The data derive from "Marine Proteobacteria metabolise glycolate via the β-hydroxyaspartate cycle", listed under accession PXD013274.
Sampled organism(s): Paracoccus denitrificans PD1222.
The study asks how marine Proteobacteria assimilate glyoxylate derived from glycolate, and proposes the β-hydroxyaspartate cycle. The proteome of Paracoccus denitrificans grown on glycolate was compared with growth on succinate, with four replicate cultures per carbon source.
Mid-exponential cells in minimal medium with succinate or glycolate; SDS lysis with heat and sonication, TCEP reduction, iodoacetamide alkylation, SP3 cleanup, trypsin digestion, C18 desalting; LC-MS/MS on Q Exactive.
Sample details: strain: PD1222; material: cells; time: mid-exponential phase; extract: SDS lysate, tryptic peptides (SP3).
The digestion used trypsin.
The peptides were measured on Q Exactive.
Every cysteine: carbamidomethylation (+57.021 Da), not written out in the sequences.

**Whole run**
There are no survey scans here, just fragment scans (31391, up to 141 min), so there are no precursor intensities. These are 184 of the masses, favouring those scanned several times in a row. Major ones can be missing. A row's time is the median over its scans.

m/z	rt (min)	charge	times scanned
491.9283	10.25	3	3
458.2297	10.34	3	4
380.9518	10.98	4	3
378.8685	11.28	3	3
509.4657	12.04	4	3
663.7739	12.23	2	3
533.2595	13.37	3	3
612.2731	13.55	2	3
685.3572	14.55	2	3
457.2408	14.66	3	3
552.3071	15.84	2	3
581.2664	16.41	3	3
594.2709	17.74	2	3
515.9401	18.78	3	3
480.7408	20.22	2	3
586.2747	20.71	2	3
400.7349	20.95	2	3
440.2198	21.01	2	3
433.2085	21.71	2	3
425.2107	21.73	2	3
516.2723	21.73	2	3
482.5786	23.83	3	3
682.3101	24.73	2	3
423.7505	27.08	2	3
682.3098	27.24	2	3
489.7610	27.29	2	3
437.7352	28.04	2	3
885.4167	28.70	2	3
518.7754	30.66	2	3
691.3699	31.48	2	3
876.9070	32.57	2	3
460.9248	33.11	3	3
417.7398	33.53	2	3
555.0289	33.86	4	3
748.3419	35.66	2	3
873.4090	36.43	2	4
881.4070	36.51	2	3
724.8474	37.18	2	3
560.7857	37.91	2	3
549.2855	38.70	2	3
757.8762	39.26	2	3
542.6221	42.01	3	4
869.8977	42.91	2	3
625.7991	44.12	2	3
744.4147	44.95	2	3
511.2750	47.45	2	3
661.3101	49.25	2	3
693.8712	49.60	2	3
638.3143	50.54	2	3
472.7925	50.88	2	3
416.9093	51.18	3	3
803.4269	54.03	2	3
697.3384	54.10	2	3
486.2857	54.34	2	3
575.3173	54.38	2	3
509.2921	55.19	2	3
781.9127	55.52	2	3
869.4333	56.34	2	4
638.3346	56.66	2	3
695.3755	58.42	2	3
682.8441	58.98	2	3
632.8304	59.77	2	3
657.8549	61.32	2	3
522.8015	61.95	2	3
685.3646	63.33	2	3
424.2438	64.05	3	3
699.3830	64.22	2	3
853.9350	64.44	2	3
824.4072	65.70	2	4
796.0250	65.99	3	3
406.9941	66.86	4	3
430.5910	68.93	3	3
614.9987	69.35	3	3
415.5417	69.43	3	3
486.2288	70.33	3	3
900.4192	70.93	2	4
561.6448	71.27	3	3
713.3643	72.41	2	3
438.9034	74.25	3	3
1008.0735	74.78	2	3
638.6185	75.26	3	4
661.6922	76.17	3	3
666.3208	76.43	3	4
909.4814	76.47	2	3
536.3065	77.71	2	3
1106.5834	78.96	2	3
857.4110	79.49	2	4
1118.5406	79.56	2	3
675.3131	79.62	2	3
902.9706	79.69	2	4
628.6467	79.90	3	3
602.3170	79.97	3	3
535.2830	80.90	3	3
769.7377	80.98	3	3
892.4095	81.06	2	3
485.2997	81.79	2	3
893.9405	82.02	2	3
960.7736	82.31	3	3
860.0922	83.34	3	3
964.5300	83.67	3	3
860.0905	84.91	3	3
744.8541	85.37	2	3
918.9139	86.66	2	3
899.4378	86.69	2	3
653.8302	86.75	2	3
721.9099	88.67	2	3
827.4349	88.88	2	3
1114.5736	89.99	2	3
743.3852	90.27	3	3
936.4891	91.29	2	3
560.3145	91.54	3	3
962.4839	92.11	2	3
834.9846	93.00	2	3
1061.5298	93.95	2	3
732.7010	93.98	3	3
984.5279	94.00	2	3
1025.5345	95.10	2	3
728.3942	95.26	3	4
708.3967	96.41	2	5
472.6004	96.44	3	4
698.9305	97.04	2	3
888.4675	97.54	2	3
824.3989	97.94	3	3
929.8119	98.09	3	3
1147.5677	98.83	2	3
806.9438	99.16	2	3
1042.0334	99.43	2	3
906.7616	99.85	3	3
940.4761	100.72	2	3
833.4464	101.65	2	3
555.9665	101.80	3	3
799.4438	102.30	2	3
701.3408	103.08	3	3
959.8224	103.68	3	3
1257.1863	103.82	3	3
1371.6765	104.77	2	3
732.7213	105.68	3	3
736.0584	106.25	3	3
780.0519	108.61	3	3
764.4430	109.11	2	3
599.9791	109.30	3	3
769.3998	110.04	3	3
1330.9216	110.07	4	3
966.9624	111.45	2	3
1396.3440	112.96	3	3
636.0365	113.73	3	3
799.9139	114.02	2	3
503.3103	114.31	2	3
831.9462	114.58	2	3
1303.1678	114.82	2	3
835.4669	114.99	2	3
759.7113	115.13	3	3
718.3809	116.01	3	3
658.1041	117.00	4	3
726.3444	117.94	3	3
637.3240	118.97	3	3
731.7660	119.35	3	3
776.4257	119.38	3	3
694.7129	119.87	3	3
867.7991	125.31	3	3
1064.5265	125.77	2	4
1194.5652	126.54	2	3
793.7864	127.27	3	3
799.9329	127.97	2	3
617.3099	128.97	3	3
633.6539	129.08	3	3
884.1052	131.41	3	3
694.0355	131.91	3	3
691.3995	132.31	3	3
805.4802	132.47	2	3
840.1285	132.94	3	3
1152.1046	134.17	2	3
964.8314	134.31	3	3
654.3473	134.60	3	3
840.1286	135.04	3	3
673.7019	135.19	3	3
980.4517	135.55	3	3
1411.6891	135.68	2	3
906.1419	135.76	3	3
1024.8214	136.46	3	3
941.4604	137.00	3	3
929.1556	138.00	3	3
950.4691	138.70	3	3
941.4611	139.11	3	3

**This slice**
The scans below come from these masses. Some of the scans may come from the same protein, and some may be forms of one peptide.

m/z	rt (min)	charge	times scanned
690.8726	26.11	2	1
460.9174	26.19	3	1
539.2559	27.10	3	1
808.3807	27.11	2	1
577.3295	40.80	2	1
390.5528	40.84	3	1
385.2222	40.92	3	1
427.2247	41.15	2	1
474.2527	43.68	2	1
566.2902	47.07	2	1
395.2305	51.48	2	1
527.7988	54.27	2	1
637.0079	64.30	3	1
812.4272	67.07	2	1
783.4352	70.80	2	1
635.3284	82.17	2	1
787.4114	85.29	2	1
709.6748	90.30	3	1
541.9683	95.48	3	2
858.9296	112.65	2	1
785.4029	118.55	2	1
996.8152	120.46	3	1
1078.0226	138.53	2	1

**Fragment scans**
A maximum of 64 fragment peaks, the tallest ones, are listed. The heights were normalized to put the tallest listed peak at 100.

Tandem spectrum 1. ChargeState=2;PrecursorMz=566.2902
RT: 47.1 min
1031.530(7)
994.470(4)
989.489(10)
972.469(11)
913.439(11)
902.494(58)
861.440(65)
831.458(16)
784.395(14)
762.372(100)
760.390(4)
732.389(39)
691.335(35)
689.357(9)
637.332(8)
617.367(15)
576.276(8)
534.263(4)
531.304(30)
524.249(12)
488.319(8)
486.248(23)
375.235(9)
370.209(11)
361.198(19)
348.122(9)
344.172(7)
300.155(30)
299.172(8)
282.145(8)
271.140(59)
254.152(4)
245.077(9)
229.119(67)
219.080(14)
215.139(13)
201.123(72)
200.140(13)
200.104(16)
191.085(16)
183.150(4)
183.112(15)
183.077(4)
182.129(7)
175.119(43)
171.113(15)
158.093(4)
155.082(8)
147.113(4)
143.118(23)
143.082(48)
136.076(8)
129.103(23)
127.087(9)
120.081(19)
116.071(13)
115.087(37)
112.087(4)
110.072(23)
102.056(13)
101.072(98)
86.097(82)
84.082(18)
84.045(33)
Best candidate: AAQVACGIWR, probability 0.99
Assignments:
m/z 175.119: y1
m/z 361.198: y2
m/z 531.304: y4
m/z 691.335: y5
m/z 762.372: y6
m/z 861.440: y7
m/z 143.082: b2
m/z 271.140: b3
m/z 370.209: b4
m/z 158.093: y1-NH3
m/z 344.172: y2-NH3
m/z 972.469: y8-NH3
m/z 115.087: a2
m/z 299.172: int AQV
m/z 84.045: imm(Q-NH3)
m/z 86.097: imm(L/I)
m/z 101.072: imm(Q)
m/z 112.087: imm(R-NH3)
Further peaks fit a co-eluting peptide: VEAVDELTVR/2 at m/z 565.81, with b2 229.119, b3 300.155, y3 375.235, y4 488.319, y5 617.367, y6 732.389, y7 831.458, y8 902.494, y9 1031.530

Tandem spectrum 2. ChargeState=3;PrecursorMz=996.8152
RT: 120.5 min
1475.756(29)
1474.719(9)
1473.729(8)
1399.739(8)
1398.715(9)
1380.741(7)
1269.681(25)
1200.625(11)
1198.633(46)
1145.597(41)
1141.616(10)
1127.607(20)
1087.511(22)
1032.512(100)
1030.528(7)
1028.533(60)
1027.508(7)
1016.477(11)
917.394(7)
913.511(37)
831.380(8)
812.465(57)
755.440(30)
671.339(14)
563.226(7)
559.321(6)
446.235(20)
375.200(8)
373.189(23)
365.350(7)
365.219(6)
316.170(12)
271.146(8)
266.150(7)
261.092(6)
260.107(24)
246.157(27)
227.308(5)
Best candidate: AIMAGDAETGVAIMQMEAGLDTGPVLAEAR, probability 0.90
Assignments:
m/z 246.157: y2
m/z 375.200: y3
m/z 446.235: y4
m/z 559.321: y5
m/z 755.440: y7
m/z 812.465: y8
m/z 913.511: y9
m/z 1028.533: y10
m/z 1141.616: y11
m/z 1198.633: y12
m/z 1269.681: y13
m/z 1398.715: y14
m/z 316.170: b3
m/z 917.394: b10
m/z 1016.477: b11
m/z 1087.511: b12
m/z 1027.508: y20-H2O++
m/z 260.107: int MQ
m/z 261.092: int ME
m/z 373.189: int IMQ

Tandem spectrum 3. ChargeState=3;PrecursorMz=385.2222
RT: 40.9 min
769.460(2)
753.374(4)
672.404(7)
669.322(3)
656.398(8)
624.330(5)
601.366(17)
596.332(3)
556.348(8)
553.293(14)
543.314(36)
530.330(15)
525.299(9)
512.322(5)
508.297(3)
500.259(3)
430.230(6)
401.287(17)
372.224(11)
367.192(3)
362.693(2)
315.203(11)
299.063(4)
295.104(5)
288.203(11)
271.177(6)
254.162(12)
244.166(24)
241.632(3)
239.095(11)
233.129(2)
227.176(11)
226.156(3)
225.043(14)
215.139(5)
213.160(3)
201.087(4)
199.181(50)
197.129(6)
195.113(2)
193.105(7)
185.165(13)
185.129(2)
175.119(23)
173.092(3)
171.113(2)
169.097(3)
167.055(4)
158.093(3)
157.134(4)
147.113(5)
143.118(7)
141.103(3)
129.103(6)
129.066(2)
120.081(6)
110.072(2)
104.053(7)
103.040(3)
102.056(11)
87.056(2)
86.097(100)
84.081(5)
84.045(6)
Best candidate: RPMPAAEILR, probability 0.99
Assignments:
m/z 175.119: y1
m/z 288.203: y2
m/z 401.287: y3
m/z 530.330: y4
m/z 601.366: y5
m/z 672.404: y6
m/z 769.460: y7
m/z 254.162: b2
m/z 193.105: b3++
m/z 241.632: b4++
m/z 553.293: b5
m/z 624.330: b6
m/z 753.374: b7
m/z 158.093: y1-NH3
m/z 271.177: y2-NH3
m/z 512.322: y4-H2O
m/z 367.192: b3-H2O
m/z 525.299: a5
m/z 596.332: a6
m/z 141.103: int PA-CO
m/z 169.097: int PA
m/z 173.092: int AE-CO
m/z 201.087: int AE
m/z 84.045: imm(E-H2O)
m/z 86.097: imm(L/I)
m/z 102.056: imm(E)
m/z 104.053: imm(M)
Further peaks fit a co-eluting peptide: LILDAPK/2 at m/z 385.24, with y1 147.113, b2 227.176, y2 244.166, y3 315.203, y4 430.230, y5 543.314, y6 656.398

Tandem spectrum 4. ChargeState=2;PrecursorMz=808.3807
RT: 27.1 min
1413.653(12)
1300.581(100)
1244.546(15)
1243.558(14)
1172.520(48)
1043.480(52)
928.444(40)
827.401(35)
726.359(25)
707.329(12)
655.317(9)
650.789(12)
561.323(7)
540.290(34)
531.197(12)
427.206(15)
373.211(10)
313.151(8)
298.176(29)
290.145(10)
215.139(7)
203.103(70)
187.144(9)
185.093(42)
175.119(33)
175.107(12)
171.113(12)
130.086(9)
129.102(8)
Best candidate: TTIGAEDTTADLHDR, probability 0.99
Assignments:
m/z 175.119: y1
m/z 290.145: y2
m/z 427.206: y3
m/z 540.290: y4
m/z 655.317: y5
m/z 726.359: y6
m/z 827.401: y7
m/z 928.444: y8
m/z 1043.480: y9
m/z 1172.520: y10
m/z 1243.558: y11
m/z 1300.581: y12
m/z 650.789: y12++
m/z 1413.653: y13
m/z 707.329: y13++
m/z 203.103: b2
m/z 373.211: b4
m/z 185.093: b2-H2O
m/z 298.176: b3-H2O
m/z 175.107: a2
m/z 171.113: int IG
m/z 187.144: int TI-CO
m/z 215.139: int TI

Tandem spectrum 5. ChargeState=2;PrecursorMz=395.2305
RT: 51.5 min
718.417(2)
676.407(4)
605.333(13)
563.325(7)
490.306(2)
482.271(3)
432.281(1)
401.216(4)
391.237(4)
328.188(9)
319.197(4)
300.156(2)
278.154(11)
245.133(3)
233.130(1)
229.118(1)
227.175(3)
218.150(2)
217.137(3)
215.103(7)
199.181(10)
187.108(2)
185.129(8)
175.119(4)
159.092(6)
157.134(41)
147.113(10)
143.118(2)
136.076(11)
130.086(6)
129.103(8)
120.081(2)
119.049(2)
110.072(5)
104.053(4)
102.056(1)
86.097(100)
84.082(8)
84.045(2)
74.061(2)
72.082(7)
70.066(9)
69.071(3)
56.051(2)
Best candidate: ALDVLMK, probability 0.99
Assignments:
m/z 147.113: y1
m/z 278.154: y2
m/z 391.237: y3
m/z 490.306: y4
m/z 605.333: y5
m/z 718.417: y6
m/z 185.129: b2
m/z 300.156: b3
m/z 129.103: y1-H2O
m/z 130.086: y1-NH3
m/z 157.134: a2
m/z 187.108: int DV-CO
m/z 215.103: int DV
m/z 217.137: int LM-CO
m/z 229.118: int LD
m/z 245.133: int LM
m/z 328.188: int LDV
m/z 72.082: imm(V)
m/z 84.082: imm(K-NH3)
m/z 86.097: imm(L/I)
m/z 104.053: imm(M)

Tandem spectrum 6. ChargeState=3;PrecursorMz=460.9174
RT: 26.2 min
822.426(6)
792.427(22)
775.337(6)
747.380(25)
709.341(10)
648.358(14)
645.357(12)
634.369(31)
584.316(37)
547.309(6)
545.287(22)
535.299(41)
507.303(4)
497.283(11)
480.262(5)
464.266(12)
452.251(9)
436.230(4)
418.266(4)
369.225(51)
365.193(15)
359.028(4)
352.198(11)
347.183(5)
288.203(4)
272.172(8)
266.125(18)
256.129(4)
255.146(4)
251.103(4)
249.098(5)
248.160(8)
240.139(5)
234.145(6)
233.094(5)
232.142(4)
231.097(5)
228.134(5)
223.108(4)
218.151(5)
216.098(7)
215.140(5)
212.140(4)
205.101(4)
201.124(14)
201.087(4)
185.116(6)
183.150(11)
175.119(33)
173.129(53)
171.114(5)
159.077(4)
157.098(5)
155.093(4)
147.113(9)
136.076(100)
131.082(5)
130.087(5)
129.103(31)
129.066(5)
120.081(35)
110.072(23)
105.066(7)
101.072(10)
Best candidate: HQVVAVYSQPPR, probability 0.99
Assignments:
m/z 175.119: y1
m/z 272.172: y2
m/z 369.225: y3
m/z 185.116: y3++
m/z 497.283: y4
m/z 584.316: y5
m/z 747.380: y6
m/z 266.125: b2
m/z 365.193: b3
m/z 464.266: b4
m/z 535.299: b5
m/z 634.369: b6
m/z 255.146: y2-NH3
m/z 352.198: y3-NH3
m/z 480.262: y4-NH3
m/z 249.098: b2-NH3
m/z 347.183: b3-H2O
m/z 507.303: a5
m/z 171.114: int VA
m/z 216.098: int SQ
m/z 223.108: int YS-CO
m/z 228.134: int QV
m/z 233.094: int YS-H2O
m/z 251.103: int YS
m/z 101.072: imm(Q)
m/z 110.072: imm(H)
m/z 136.076: imm(Y)

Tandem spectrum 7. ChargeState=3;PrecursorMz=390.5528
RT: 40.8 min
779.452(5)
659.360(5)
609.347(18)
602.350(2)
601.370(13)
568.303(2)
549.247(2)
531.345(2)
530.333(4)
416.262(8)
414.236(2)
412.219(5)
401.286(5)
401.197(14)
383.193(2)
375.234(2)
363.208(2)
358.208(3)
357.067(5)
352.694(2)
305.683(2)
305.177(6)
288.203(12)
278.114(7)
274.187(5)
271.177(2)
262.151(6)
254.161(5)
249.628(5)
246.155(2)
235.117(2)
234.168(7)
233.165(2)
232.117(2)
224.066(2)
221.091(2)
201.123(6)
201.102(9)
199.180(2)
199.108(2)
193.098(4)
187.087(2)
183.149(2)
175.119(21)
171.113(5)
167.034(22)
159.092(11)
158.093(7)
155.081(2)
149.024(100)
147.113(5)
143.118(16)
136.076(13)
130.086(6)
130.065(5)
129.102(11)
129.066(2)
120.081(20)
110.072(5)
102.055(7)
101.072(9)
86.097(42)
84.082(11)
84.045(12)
Against scan 3, this peptide measures about 15.99 Da heavier. The peaks in common include scan 3's b2, y1, y2, y3, y4 and y5. Moved by the same mass, divided by the ion's charge: scan 3's b3++ to 201.102, b4++ to 249.628.
Best candidate: RPM[Oxidation]PAAEILR, probability 0.99
Assignments:
m/z 175.119: y1
m/z 288.203: y2
m/z 401.286: y3
m/z 530.333: y4
m/z 601.370: y5
m/z 254.161: b2
m/z 401.197: b3
m/z 201.102: b3++
m/z 249.628: b4++
m/z 158.093: y1-NH3
m/z 271.177: y2-NH3
m/z 84.045: imm(E-H2O)
m/z 86.097: imm(L/I)
m/z 102.055: imm(E)

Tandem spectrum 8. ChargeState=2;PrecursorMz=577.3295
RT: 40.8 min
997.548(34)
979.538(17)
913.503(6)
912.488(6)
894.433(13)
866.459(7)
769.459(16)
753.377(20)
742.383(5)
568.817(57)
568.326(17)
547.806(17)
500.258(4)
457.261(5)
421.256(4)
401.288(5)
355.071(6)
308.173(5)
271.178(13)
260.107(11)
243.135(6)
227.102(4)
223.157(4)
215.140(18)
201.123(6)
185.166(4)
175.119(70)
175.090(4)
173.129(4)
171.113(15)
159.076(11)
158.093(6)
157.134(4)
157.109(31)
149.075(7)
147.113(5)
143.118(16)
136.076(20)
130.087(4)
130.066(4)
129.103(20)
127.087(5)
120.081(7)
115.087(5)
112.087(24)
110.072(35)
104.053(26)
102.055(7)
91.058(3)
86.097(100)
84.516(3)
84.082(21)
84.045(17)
Same neutral mass as scan 3, at another charge and at about the same time. Recurring here: that scan's b7, y1, y3 and y7.
Best candidate: RPMPAAEILR, probability 0.99
Assignments:
m/z 175.119: y1
m/z 401.288: y3
m/z 769.459: y7
m/z 997.548: y9
m/z 753.377: b7
m/z 866.459: b8
m/z 979.538: b9
m/z 157.109: y1-H2O
m/z 158.093: y1-NH3
m/z 271.178: y2-NH3
m/z 568.326: prec-H2O++
m/z 568.817: prec-NH3++
m/z 215.140: int EI-CO
m/z 243.135: int EI
m/z 84.045: imm(E-H2O)
m/z 86.097: imm(L/I)
m/z 102.055: imm(E)
m/z 104.053: imm(M)
m/z 112.087: imm(R-NH3)

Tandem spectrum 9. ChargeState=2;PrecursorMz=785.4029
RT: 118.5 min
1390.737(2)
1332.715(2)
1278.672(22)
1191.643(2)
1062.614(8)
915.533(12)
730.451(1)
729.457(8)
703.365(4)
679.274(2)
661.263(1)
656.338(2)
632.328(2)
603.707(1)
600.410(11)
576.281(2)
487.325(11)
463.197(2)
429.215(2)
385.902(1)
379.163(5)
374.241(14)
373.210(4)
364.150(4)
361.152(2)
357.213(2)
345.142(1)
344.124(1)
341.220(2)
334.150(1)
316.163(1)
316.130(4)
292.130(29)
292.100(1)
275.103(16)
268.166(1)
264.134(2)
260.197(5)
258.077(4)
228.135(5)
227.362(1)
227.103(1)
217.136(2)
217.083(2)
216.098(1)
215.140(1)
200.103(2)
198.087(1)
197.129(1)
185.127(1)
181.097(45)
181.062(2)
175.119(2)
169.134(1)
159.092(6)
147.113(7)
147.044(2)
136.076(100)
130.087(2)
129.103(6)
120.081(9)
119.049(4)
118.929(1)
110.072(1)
Best candidate: YQSEFWELLNLK, probability 0.99
Assignments:
m/z 147.113: y1
m/z 260.197: y2
m/z 374.241: y3
m/z 487.325: y4
m/z 600.410: y5
m/z 729.457: y6
m/z 915.533: y7
m/z 1191.643: y9
m/z 1278.672: y10
m/z 292.130: b2
m/z 379.163: b3
m/z 129.103: y1-H2O
m/z 130.087: y1-NH3
m/z 357.213: y3-NH3
m/z 275.103: b2-NH3
m/z 361.152: b3-H2O
m/z 264.134: a2
m/z 198.087: int QS-H2O
m/z 216.098: int QS
m/z 217.083: int SE
m/z 228.135: int LN
m/z 316.130: int WE
m/z 341.220: int LLN
m/z 345.142: int QSE
m/z 364.150: int SEF
m/z 429.215: int WEL
m/z 463.197: int EFW
m/z 576.281: int FWEL
m/z 120.081: imm(F)
m/z 136.076: imm(Y)
m/z 159.092: imm(W)

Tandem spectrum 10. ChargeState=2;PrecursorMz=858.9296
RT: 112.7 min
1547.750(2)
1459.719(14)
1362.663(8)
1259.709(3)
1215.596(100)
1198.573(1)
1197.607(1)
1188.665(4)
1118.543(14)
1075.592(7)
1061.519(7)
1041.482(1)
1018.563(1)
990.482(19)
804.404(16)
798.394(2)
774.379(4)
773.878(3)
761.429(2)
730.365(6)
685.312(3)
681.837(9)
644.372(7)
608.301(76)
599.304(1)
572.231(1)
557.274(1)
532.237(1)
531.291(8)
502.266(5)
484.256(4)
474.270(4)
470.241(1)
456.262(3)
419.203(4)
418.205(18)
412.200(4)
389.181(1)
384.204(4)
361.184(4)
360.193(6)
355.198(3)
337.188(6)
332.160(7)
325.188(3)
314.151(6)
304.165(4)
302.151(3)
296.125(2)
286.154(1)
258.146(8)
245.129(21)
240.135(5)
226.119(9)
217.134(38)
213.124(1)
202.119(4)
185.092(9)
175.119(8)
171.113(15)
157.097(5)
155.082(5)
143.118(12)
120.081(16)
Best candidate: GLSPFPGAWCLIGGER, probability 0.99
Assignments:
m/z 175.119: y1
m/z 304.165: y2
m/z 361.184: y3
m/z 418.205: y4
m/z 531.291: y5
m/z 644.372: y6
m/z 804.404: y7
m/z 990.482: y8
m/z 1061.519: y9
m/z 1118.543: y10
m/z 1215.596: y11
m/z 608.301: y11++
m/z 1362.663: y12
m/z 681.837: y12++
m/z 1459.719: y13
m/z 730.365: y13++
m/z 773.878: y14++
m/z 171.113: b2
m/z 258.146: b3
m/z 355.198: b4
m/z 502.266: b5
m/z 286.154: y2-H2O
m/z 1198.573: y11-NH3
m/z 240.135: b3-H2O
m/z 337.188: b4-H2O
m/z 484.256: b5-H2O
m/z 143.118: a2
m/z 474.270: a5
m/z 155.082: int PG
m/z 157.097: int SP-CO
m/z 185.092: int SP
m/z 217.134: int PF-CO
m/z 226.119: int PGA
m/z 245.129: int PF
m/z 302.151: int FPG
m/z 314.151: int SPF-H2O
m/z 332.160: int SPF
m/z 412.200: int PGAW
m/z 470.241: int PFPGA
m/z 572.231: int PGAWC
m/z 685.312: int PGAWCL
m/z 120.081: imm(F)
m/z 774.379: y14++ iso1

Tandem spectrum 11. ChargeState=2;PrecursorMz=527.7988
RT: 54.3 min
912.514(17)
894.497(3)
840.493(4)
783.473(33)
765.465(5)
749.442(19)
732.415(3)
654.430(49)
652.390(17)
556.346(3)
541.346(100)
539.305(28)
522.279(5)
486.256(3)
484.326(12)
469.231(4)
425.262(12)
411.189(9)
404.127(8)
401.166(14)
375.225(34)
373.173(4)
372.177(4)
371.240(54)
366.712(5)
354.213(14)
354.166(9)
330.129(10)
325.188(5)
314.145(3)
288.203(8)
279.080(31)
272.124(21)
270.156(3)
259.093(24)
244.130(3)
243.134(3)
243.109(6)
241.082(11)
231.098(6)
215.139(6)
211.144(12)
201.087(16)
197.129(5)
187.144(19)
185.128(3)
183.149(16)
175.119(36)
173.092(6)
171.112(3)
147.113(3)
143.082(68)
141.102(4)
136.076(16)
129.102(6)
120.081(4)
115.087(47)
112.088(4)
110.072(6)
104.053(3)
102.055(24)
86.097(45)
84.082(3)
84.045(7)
Best candidate: AAEELGLPVR, probability 0.99
Assignments:
m/z 175.119: y1
m/z 371.240: y3
m/z 484.326: y4
m/z 541.346: y5
m/z 654.430: y6
m/z 783.473: y7
m/z 912.514: y8
m/z 143.082: b2
m/z 272.124: b3
m/z 401.166: b4
m/z 354.213: y3-NH3
m/z 765.465: y7-H2O
m/z 115.087: a2
m/z 244.130: a3
m/z 373.173: a4
m/z 171.112: int LG
m/z 173.092: int AE-CO
m/z 183.149: int LP-CO
m/z 197.129: int PV
m/z 201.087: int AE
m/z 211.144: int LP
m/z 215.139: int EL-CO
m/z 231.098: int EE-CO
m/z 241.082: int EE-H2O
m/z 243.134: int EL
m/z 259.093: int EE
m/z 330.129: int AEE
m/z 354.166: int EEL-H2O
m/z 372.177: int EEL
m/z 84.045: imm(E-H2O)
m/z 86.097: imm(L/I)
m/z 102.055: imm(E)
m/z 112.088: imm(R-NH3)

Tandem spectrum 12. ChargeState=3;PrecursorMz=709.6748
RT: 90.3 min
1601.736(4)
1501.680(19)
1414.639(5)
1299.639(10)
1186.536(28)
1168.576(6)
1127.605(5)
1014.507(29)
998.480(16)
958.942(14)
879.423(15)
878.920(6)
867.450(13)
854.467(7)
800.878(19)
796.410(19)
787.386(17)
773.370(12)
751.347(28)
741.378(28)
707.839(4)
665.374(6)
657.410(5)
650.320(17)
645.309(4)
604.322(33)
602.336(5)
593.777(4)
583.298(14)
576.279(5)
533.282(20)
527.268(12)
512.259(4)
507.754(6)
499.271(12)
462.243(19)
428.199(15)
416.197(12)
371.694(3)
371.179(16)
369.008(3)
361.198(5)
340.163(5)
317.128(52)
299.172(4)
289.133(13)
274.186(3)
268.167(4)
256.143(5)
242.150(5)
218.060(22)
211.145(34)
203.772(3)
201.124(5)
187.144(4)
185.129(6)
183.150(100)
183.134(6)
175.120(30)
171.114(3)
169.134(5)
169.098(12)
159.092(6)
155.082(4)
Best candidate: PICGVVSDLGDCLHAATWR, probability 0.99
Assignments:
m/z 175.120: y1
m/z 361.198: y2
m/z 462.243: y3
m/z 533.282: y4
m/z 604.322: y5
m/z 741.378: y6
m/z 854.467: y7
m/z 1014.507: y8
m/z 507.754: y8++
m/z 1186.536: y10
m/z 593.777: y10++
m/z 1299.639: y11
m/z 650.320: y11++
m/z 1414.639: y12
m/z 707.839: y12++
m/z 1501.680: y13
m/z 751.347: y13++
m/z 800.878: y14++
m/z 878.920: y16++
m/z 958.942: y17++
m/z 211.145: b2
m/z 371.179: b3
m/z 428.199: b4
m/z 527.268: b5
m/z 998.480: b10
m/z 183.150: a2
m/z 499.271: a5
m/z 171.114: int LG
m/z 218.060: int CG
m/z 317.128: int CGV
m/z 416.197: int CGVV
m/z 159.092: imm(W)

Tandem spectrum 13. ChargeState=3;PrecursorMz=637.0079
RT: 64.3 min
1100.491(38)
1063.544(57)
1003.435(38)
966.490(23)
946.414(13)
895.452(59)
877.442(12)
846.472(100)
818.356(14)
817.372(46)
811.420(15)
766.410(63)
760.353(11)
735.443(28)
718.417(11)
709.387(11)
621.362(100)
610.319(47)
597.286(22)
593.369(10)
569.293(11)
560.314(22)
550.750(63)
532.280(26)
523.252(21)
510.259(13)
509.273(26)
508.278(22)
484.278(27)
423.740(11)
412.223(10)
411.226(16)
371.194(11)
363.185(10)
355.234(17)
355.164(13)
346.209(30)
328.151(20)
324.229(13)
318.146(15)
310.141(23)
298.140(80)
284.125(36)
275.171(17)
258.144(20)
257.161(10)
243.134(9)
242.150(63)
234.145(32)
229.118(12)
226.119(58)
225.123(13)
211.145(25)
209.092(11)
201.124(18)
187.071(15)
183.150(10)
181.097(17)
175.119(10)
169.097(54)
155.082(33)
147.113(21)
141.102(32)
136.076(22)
Best candidate: LPLPAEPQPAEGVTYAQK, probability 0.99
Assignments:
m/z 147.113: y1
m/z 275.171: y2
m/z 346.209: y3
m/z 509.273: y4
m/z 610.319: y5
m/z 709.387: y6
m/z 766.410: y7
m/z 895.452: y8
m/z 966.490: y9
m/z 1063.544: y10
m/z 532.280: y10++
m/z 211.145: b2
m/z 324.229: b3
m/z 621.362: b6
m/z 718.417: b7
m/z 846.472: b8
m/z 257.161: y2-H2O
m/z 258.144: y2-NH3
m/z 877.442: y8-H2O
m/z 183.150: a2
m/z 593.369: a6
m/z 298.140: int PAE
m/z 355.164: int EPQ
m/z 411.226: int LPAE
m/z 508.278: int PLPAE
m/z 523.252: int PAEPQ
m/z 136.076: imm(Y)
Further peaks fit a co-eluting peptide: LQIEPTEPGEGYSFESK/3 at m/z 637.64, with y2 234.145, b2 242.150, b3 355.234, y3 363.185, b4 484.278, y4 510.259, y5 597.286, y6 760.353, b7 811.420, y7 817.372, y8 946.414, y9 1003.435, y10 1100.491

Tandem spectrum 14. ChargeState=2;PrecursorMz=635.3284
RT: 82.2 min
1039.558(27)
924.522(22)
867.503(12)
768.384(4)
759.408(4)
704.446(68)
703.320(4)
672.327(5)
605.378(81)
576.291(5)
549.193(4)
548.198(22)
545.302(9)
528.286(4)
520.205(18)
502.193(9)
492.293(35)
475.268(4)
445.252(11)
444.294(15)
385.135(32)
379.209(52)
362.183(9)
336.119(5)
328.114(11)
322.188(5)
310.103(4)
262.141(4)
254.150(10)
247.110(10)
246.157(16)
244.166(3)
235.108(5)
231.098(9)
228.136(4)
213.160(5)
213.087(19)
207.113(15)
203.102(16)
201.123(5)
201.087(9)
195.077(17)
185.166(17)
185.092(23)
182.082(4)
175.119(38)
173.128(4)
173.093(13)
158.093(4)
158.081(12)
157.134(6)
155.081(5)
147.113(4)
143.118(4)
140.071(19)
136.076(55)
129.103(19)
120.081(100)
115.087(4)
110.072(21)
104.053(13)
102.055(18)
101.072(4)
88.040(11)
Best candidate: ETDGYVLIGFR, probability 0.99
Assignments:
m/z 175.119: y1
m/z 322.188: y2
m/z 379.209: y3
m/z 492.293: y4
m/z 605.378: y5
m/z 704.446: y6
m/z 867.503: y7
m/z 1039.558: y9
m/z 231.098: b2
m/z 158.093: y1-NH3
m/z 362.183: y3-NH3
m/z 475.268: y4-NH3
m/z 213.087: b2-H2O
m/z 328.114: b3-H2O
m/z 385.135: b4-H2O
m/z 548.198: b5-H2O
m/z 102.055: a1
m/z 203.102: a2
m/z 185.166: int VL-CO
m/z 213.160: int VL
m/z 336.119: int DGY
m/z 88.040: imm(D)
m/z 120.081: imm(F)
m/z 136.076: imm(Y)

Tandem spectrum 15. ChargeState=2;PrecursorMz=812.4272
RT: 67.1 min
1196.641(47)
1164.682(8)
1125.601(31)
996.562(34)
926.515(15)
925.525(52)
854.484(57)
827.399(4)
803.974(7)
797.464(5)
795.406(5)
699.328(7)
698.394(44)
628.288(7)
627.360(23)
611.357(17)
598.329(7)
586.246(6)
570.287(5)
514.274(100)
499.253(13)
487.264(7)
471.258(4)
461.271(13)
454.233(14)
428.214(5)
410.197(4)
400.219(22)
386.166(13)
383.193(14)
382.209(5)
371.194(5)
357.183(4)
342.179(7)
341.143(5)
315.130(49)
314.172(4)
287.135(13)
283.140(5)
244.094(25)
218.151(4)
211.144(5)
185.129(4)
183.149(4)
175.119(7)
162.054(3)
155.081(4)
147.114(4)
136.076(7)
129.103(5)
Best candidate: AGDAIAEAAGVALPGQGR, probability 0.99
Assignments:
m/z 175.119: y1
m/z 514.274: y5
m/z 627.360: y6
m/z 698.394: y7
m/z 797.464: y8
m/z 854.484: y9
m/z 925.525: y10
m/z 996.562: y11
m/z 1125.601: y12
m/z 1196.641: y13
m/z 244.094: b3
m/z 315.130: b4
m/z 428.214: b5
m/z 499.253: b6
m/z 628.288: b7
m/z 699.328: b8
m/z 827.399: b10
m/z 287.135: a4
m/z 400.219: a5
m/z 471.258: a6
m/z 155.081: int PG
m/z 183.149: int LP-CO
m/z 185.129: int AI
m/z 211.144: int LP
m/z 283.140: int PGQ
m/z 314.172: int IAE
m/z 371.194: int DAIA

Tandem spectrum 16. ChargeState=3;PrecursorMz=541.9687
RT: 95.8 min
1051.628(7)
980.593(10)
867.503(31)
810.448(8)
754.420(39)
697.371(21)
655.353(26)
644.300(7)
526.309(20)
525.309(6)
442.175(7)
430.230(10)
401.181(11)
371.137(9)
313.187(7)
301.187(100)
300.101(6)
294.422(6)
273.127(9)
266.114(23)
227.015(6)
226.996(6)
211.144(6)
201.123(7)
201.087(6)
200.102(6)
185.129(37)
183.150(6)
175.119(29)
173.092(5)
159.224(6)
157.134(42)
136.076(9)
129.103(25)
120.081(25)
Best candidate: LAEMGAALIVETLHR, probability 0.99
Assignments:
m/z 175.119: y1
m/z 526.309: y4
m/z 655.353: y5
m/z 754.420: y6
m/z 867.503: y7
m/z 980.593: y8
m/z 1051.628: y9
m/z 185.129: b2
m/z 644.300: b7
m/z 157.134: a2
m/z 173.092: int AE-CO
m/z 200.102: int GAA
m/z 201.087: int AE
m/z 313.187: int GAAL

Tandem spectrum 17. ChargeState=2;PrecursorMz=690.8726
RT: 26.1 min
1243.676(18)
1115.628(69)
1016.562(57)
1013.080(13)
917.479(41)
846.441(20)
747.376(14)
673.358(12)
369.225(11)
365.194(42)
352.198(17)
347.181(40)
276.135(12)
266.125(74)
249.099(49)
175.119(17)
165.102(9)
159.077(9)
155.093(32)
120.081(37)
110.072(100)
The same neutral mass as scan 6, at another charge and at about the same time. Shared peaks include that scan's b2, b3, y1, y3 and y6.
Best candidate: HQVVAVYSQPPR, probability 0.99
Assignments:
m/z 175.119: y1
m/z 369.225: y3
m/z 747.376: y6
m/z 846.441: y7
m/z 917.479: y8
m/z 1016.562: y9
m/z 1115.628: y10
m/z 1243.676: y11
m/z 266.125: b2
m/z 365.194: b3
m/z 352.198: y3-NH3
m/z 249.099: b2-NH3
m/z 347.181: b3-H2O
m/z 110.072: imm(H)

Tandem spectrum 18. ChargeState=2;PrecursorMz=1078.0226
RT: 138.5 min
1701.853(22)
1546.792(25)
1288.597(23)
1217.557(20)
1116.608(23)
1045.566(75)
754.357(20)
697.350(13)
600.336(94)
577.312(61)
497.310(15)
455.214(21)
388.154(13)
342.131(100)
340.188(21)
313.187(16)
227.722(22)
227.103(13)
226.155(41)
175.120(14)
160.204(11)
Best candidate: DPEIIDALAANWMDPLQDK, probability 0.90
Assignments:
m/z 600.336: y5
m/z 1217.557: y10
m/z 1288.597: y11
m/z 342.131: b3
m/z 455.214: b4
m/z 754.357: b7
m/z 697.350: y6-H2O
m/z 227.103: int PE
m/z 340.188: int PEI

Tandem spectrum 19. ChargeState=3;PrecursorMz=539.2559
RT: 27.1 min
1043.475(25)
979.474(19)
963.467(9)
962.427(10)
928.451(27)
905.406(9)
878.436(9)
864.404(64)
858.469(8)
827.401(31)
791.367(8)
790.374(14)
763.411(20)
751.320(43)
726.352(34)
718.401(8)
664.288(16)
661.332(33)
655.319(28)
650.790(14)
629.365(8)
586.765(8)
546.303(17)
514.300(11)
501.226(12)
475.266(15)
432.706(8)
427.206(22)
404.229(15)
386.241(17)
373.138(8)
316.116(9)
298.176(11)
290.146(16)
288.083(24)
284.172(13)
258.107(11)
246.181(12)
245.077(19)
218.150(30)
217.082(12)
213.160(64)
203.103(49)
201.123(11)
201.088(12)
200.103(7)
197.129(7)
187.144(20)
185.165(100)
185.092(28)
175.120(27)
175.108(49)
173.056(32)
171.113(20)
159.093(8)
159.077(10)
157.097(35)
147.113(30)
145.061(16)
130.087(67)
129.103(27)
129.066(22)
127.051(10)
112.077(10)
The same neutral mass as scan 4, in a different charge state and at about the same time. Shared peaks include scan 4's y2, y3, y5, y6, y7, y8, y9 and y12++.
Best candidate: TTIGAEDTTADLHDR, probability 0.99
Assignments:
m/z 175.120: y1
m/z 290.146: y2
m/z 427.206: y3
m/z 655.319: y5
m/z 726.352: y6
m/z 827.401: y7
m/z 928.451: y8
m/z 1043.475: y9
m/z 586.765: y10++
m/z 650.790: y12++
m/z 203.103: b2
m/z 185.092: b2-H2O
m/z 298.176: b3-H2O
m/z 175.108: a2
m/z 258.107: int GAE
m/z 316.116: int AED
m/z 373.138: int GAED
Further peaks fit a co-eluting peptide: IVLSYGCHK/2 at m/z 538.78, with y1 147.113, b2 213.160, y2 284.172, y4 501.226, y5 664.288, y6 751.320, y7 864.404

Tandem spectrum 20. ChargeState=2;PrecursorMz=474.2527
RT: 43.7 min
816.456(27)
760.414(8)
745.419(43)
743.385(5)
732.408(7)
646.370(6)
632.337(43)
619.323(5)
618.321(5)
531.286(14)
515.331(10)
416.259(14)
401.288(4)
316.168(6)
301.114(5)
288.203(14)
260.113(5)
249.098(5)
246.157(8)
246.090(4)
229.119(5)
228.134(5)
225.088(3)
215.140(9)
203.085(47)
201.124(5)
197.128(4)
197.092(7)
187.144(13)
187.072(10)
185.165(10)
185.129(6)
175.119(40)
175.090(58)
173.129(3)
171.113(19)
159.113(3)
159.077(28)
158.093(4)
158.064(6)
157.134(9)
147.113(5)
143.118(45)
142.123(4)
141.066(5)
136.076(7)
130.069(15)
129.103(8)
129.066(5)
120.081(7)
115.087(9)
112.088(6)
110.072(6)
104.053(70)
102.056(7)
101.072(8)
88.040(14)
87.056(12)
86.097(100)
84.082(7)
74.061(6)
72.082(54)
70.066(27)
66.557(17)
Best candidate: MALTDQLR, probability 0.99
Assignments:
m/z 175.119: y1
m/z 288.203: y2
m/z 416.259: y3
m/z 531.286: y4
m/z 632.337: y5
m/z 745.419: y6
m/z 816.456: y7
m/z 203.085: b2
m/z 316.168: b3
m/z 158.093: y1-NH3
m/z 175.090: a2
m/z 157.134: int AL-CO
m/z 185.129: int AL
m/z 187.144: int LT-CO
m/z 197.128: int LT-H2O
m/z 215.140: int LT
m/z 74.061: imm(T)
m/z 86.097: imm(L/I)
m/z 88.040: imm(D)
m/z 101.072: imm(Q)
m/z 104.053: imm(M)
m/z 112.088: imm(R-NH3)

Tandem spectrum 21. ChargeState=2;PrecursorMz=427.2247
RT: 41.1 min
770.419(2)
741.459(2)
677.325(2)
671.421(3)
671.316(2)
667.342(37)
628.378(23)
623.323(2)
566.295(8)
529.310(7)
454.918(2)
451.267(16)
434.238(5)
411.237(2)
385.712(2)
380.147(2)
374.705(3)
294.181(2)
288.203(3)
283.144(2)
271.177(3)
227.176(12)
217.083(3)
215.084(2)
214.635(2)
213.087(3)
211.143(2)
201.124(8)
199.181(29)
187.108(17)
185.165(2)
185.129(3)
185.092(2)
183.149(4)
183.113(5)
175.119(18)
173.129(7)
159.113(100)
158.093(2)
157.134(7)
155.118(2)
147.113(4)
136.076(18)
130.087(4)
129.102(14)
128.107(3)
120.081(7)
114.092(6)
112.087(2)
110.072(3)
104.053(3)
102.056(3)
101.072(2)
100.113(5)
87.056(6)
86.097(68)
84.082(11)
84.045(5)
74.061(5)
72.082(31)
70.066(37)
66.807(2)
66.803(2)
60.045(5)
Best candidate: SVTDYLR, probability 0.99
Assignments:
m/z 175.119: y1
m/z 288.203: y2
m/z 451.267: y3
m/z 566.295: y4
m/z 667.342: y5
m/z 187.108: b2
m/z 158.093: y1-NH3
m/z 271.177: y2-NH3
m/z 434.238: y3-NH3
m/z 374.705: y6-H2O++
m/z 60.045: a1
m/z 159.113: a2
m/z 173.129: int VT-CO
m/z 183.113: int VT-H2O
m/z 201.124: int VT
m/z 217.083: int TD
m/z 380.147: int TDY
m/z 72.082: imm(V)
m/z 74.061: imm(T)
m/z 86.097: imm(L/I)
m/z 112.087: imm(R-NH3)
m/z 136.076: imm(Y)

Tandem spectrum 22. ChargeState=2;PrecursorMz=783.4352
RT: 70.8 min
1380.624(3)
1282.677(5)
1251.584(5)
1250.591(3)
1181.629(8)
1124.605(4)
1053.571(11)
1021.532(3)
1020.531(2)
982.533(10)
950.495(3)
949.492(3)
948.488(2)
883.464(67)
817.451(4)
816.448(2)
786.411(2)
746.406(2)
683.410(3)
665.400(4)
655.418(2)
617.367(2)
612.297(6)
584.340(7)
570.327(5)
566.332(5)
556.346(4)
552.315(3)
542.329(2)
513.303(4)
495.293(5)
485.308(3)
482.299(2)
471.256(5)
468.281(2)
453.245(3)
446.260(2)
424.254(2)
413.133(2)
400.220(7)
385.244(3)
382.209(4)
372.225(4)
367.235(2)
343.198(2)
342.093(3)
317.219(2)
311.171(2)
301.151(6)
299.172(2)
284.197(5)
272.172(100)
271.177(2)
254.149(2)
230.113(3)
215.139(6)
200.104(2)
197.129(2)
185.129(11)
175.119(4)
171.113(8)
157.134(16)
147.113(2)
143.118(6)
Best candidate: GILTGAAVPGTQLDPR, probability 0.99
Assignments:
m/z 175.119: y1
m/z 272.172: y2
m/z 786.411: y7
m/z 883.464: y8
m/z 982.533: y9
m/z 1053.571: y10
m/z 1124.605: y11
m/z 1181.629: y12
m/z 1282.677: y13
m/z 171.113: b2
m/z 284.197: b3
m/z 385.244: b4
m/z 513.303: b6
m/z 584.340: b7
m/z 683.410: b8
m/z 746.406: y15-NH3++
m/z 367.235: b4-H2O
m/z 424.254: b5-H2O
m/z 495.293: b6-H2O
m/z 566.332: b7-H2O
m/z 665.400: b8-H2O
m/z 143.118: a2
m/z 485.308: a6
m/z 556.346: a7
m/z 655.418: a8
m/z 197.129: int VP
m/z 200.104: int GAA
m/z 215.139: int LT
m/z 230.113: int TQ
m/z 254.149: int VPG
m/z 299.172: int GAAV
m/z 301.151: int TGAA
m/z 343.198: int TQL
m/z 400.220: int GTQL
m/z 612.297: int PGTQLD

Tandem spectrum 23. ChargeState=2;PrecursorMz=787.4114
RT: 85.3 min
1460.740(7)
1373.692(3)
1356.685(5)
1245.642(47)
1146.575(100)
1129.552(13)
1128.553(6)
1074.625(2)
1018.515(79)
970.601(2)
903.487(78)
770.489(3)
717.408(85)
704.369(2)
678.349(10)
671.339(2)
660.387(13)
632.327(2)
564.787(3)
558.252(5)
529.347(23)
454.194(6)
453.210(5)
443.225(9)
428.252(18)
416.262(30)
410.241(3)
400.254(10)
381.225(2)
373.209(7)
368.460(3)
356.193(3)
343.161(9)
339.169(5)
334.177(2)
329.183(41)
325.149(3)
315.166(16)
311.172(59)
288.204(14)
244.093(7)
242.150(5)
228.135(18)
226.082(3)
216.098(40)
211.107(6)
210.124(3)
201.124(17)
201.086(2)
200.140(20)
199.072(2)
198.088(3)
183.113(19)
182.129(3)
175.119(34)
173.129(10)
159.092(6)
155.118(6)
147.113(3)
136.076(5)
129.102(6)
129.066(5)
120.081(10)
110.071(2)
Best candidate: ISQVQDWGMIQIR, probability 0.99
Assignments:
m/z 175.119: y1
m/z 288.204: y2
m/z 416.262: y3
m/z 529.347: y4
m/z 660.387: y5
m/z 717.408: y6
m/z 903.487: y7
m/z 1018.515: y8
m/z 1146.575: y9
m/z 1245.642: y10
m/z 1373.692: y11
m/z 1460.740: y12
m/z 201.124: b2
m/z 329.183: b3
m/z 428.252: b4
m/z 671.339: b6
m/z 1129.552: y9-NH3
m/z 564.787: y9-H2O++
m/z 1356.685: y11-NH3
m/z 678.349: y11-H2O++
m/z 183.113: b2-H2O
m/z 311.172: b3-H2O
m/z 410.241: b4-H2O
m/z 173.129: a2
m/z 400.254: a4
m/z 198.088: int SQ-H2O
m/z 200.140: int QV-CO
m/z 216.098: int SQ
m/z 228.135: int QV
m/z 242.150: int IQ
m/z 244.093: int QD
m/z 315.166: int SQV
m/z 343.161: int VQD
m/z 356.193: int QVQ
m/z 443.225: int SQVQ
m/z 159.092: imm(W)

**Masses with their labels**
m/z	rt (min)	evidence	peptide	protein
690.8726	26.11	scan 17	HQVVAVYSQPPR	fmt
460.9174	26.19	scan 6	HQVVAVYSQPPR	fmt
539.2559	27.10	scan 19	TTIGAEDTTADLHDR	fmt
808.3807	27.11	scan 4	TTIGAEDTTADLHDR	fmt
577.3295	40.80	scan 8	RPMPAAEILR	fmt
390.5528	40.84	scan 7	RPM[Oxidation]PAAEILR	fmt
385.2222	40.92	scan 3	RPMPAAEILR	fmt
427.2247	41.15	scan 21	SVTDYLR	Sarcosine oxidase, gamma subunit (A1AZD4)
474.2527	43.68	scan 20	MALTDQLR	Glycosyltransferase 61 catalytic domain-containing protein (A1B3K4)
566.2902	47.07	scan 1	AAQVACGIWR	Sarcosine oxidase, gamma subunit (A1AZD4)
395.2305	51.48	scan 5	ALDVLMK	Sarcosine oxidase, gamma subunit (A1AZD4)
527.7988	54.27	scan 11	AAEELGLPVR	fmt
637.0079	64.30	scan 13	LPLPAEPQPAEGVTYAQK	fmt
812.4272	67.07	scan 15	AGDAIAEAAGVALPGQGR	Sarcosine oxidase, gamma subunit (A1AZD4)
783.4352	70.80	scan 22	GILTGAAVPGTQLDPR	Sarcosine oxidase, gamma subunit (A1AZD4)
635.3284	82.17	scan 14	ETDGYVLIGFR	Sarcosine oxidase, gamma subunit (A1AZD4)
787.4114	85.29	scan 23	ISQVQDWGMIQIR	Sarcosine oxidase, gamma subunit (A1AZD4)
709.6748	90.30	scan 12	PICGVVSDLGDCLHAATWR	Glycosyltransferase 61 catalytic domain-containing protein (A1B3K4)
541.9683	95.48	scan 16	LAEMGAALIVETLHR	fmt
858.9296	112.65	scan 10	GLSPFPGAWCLIGGER	fmt
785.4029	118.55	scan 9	YQSEFWELLNLK	Glycosyltransferase 61 catalytic domain-containing protein (A1B3K4)
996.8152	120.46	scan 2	AIMAGDAETGVAIMQMEAGLDTGPVLAEAR	fmt
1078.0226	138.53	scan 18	DPEIIDALAANWMDPLQDK	Glycosyltransferase 61 catalytic domain-containing protein (A1B3K4)

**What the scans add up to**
- Scans 1, 5, 14, 15, 21, 22 and 23: 7 peptides of Sarcosine oxidase, gamma subunit (Pden_0516, A1AZD4). These scans cover residues 8-20, 26-43, 104-110 and 129-172 of its 172 residues.
- Scans 2, 3, 4, 6, 7, 8, 10, 11, 13, 16, 17 and 19: 8 peptides of Methionyl-tRNA formyltransferase (fmt, A1AZR0). These scans cover residues 23-34, 50-59, 122-199, 222-237 and 279-288 of its 297 residues.
- Scans 9, 12, 18 and 20: 4 peptides of Glycosyltransferase 61 catalytic domain-containing protein (Pden_2006, A1B3K4). These scans cover residues 5-23, 93-104, 193-200 and 254-272 of its 339 residues.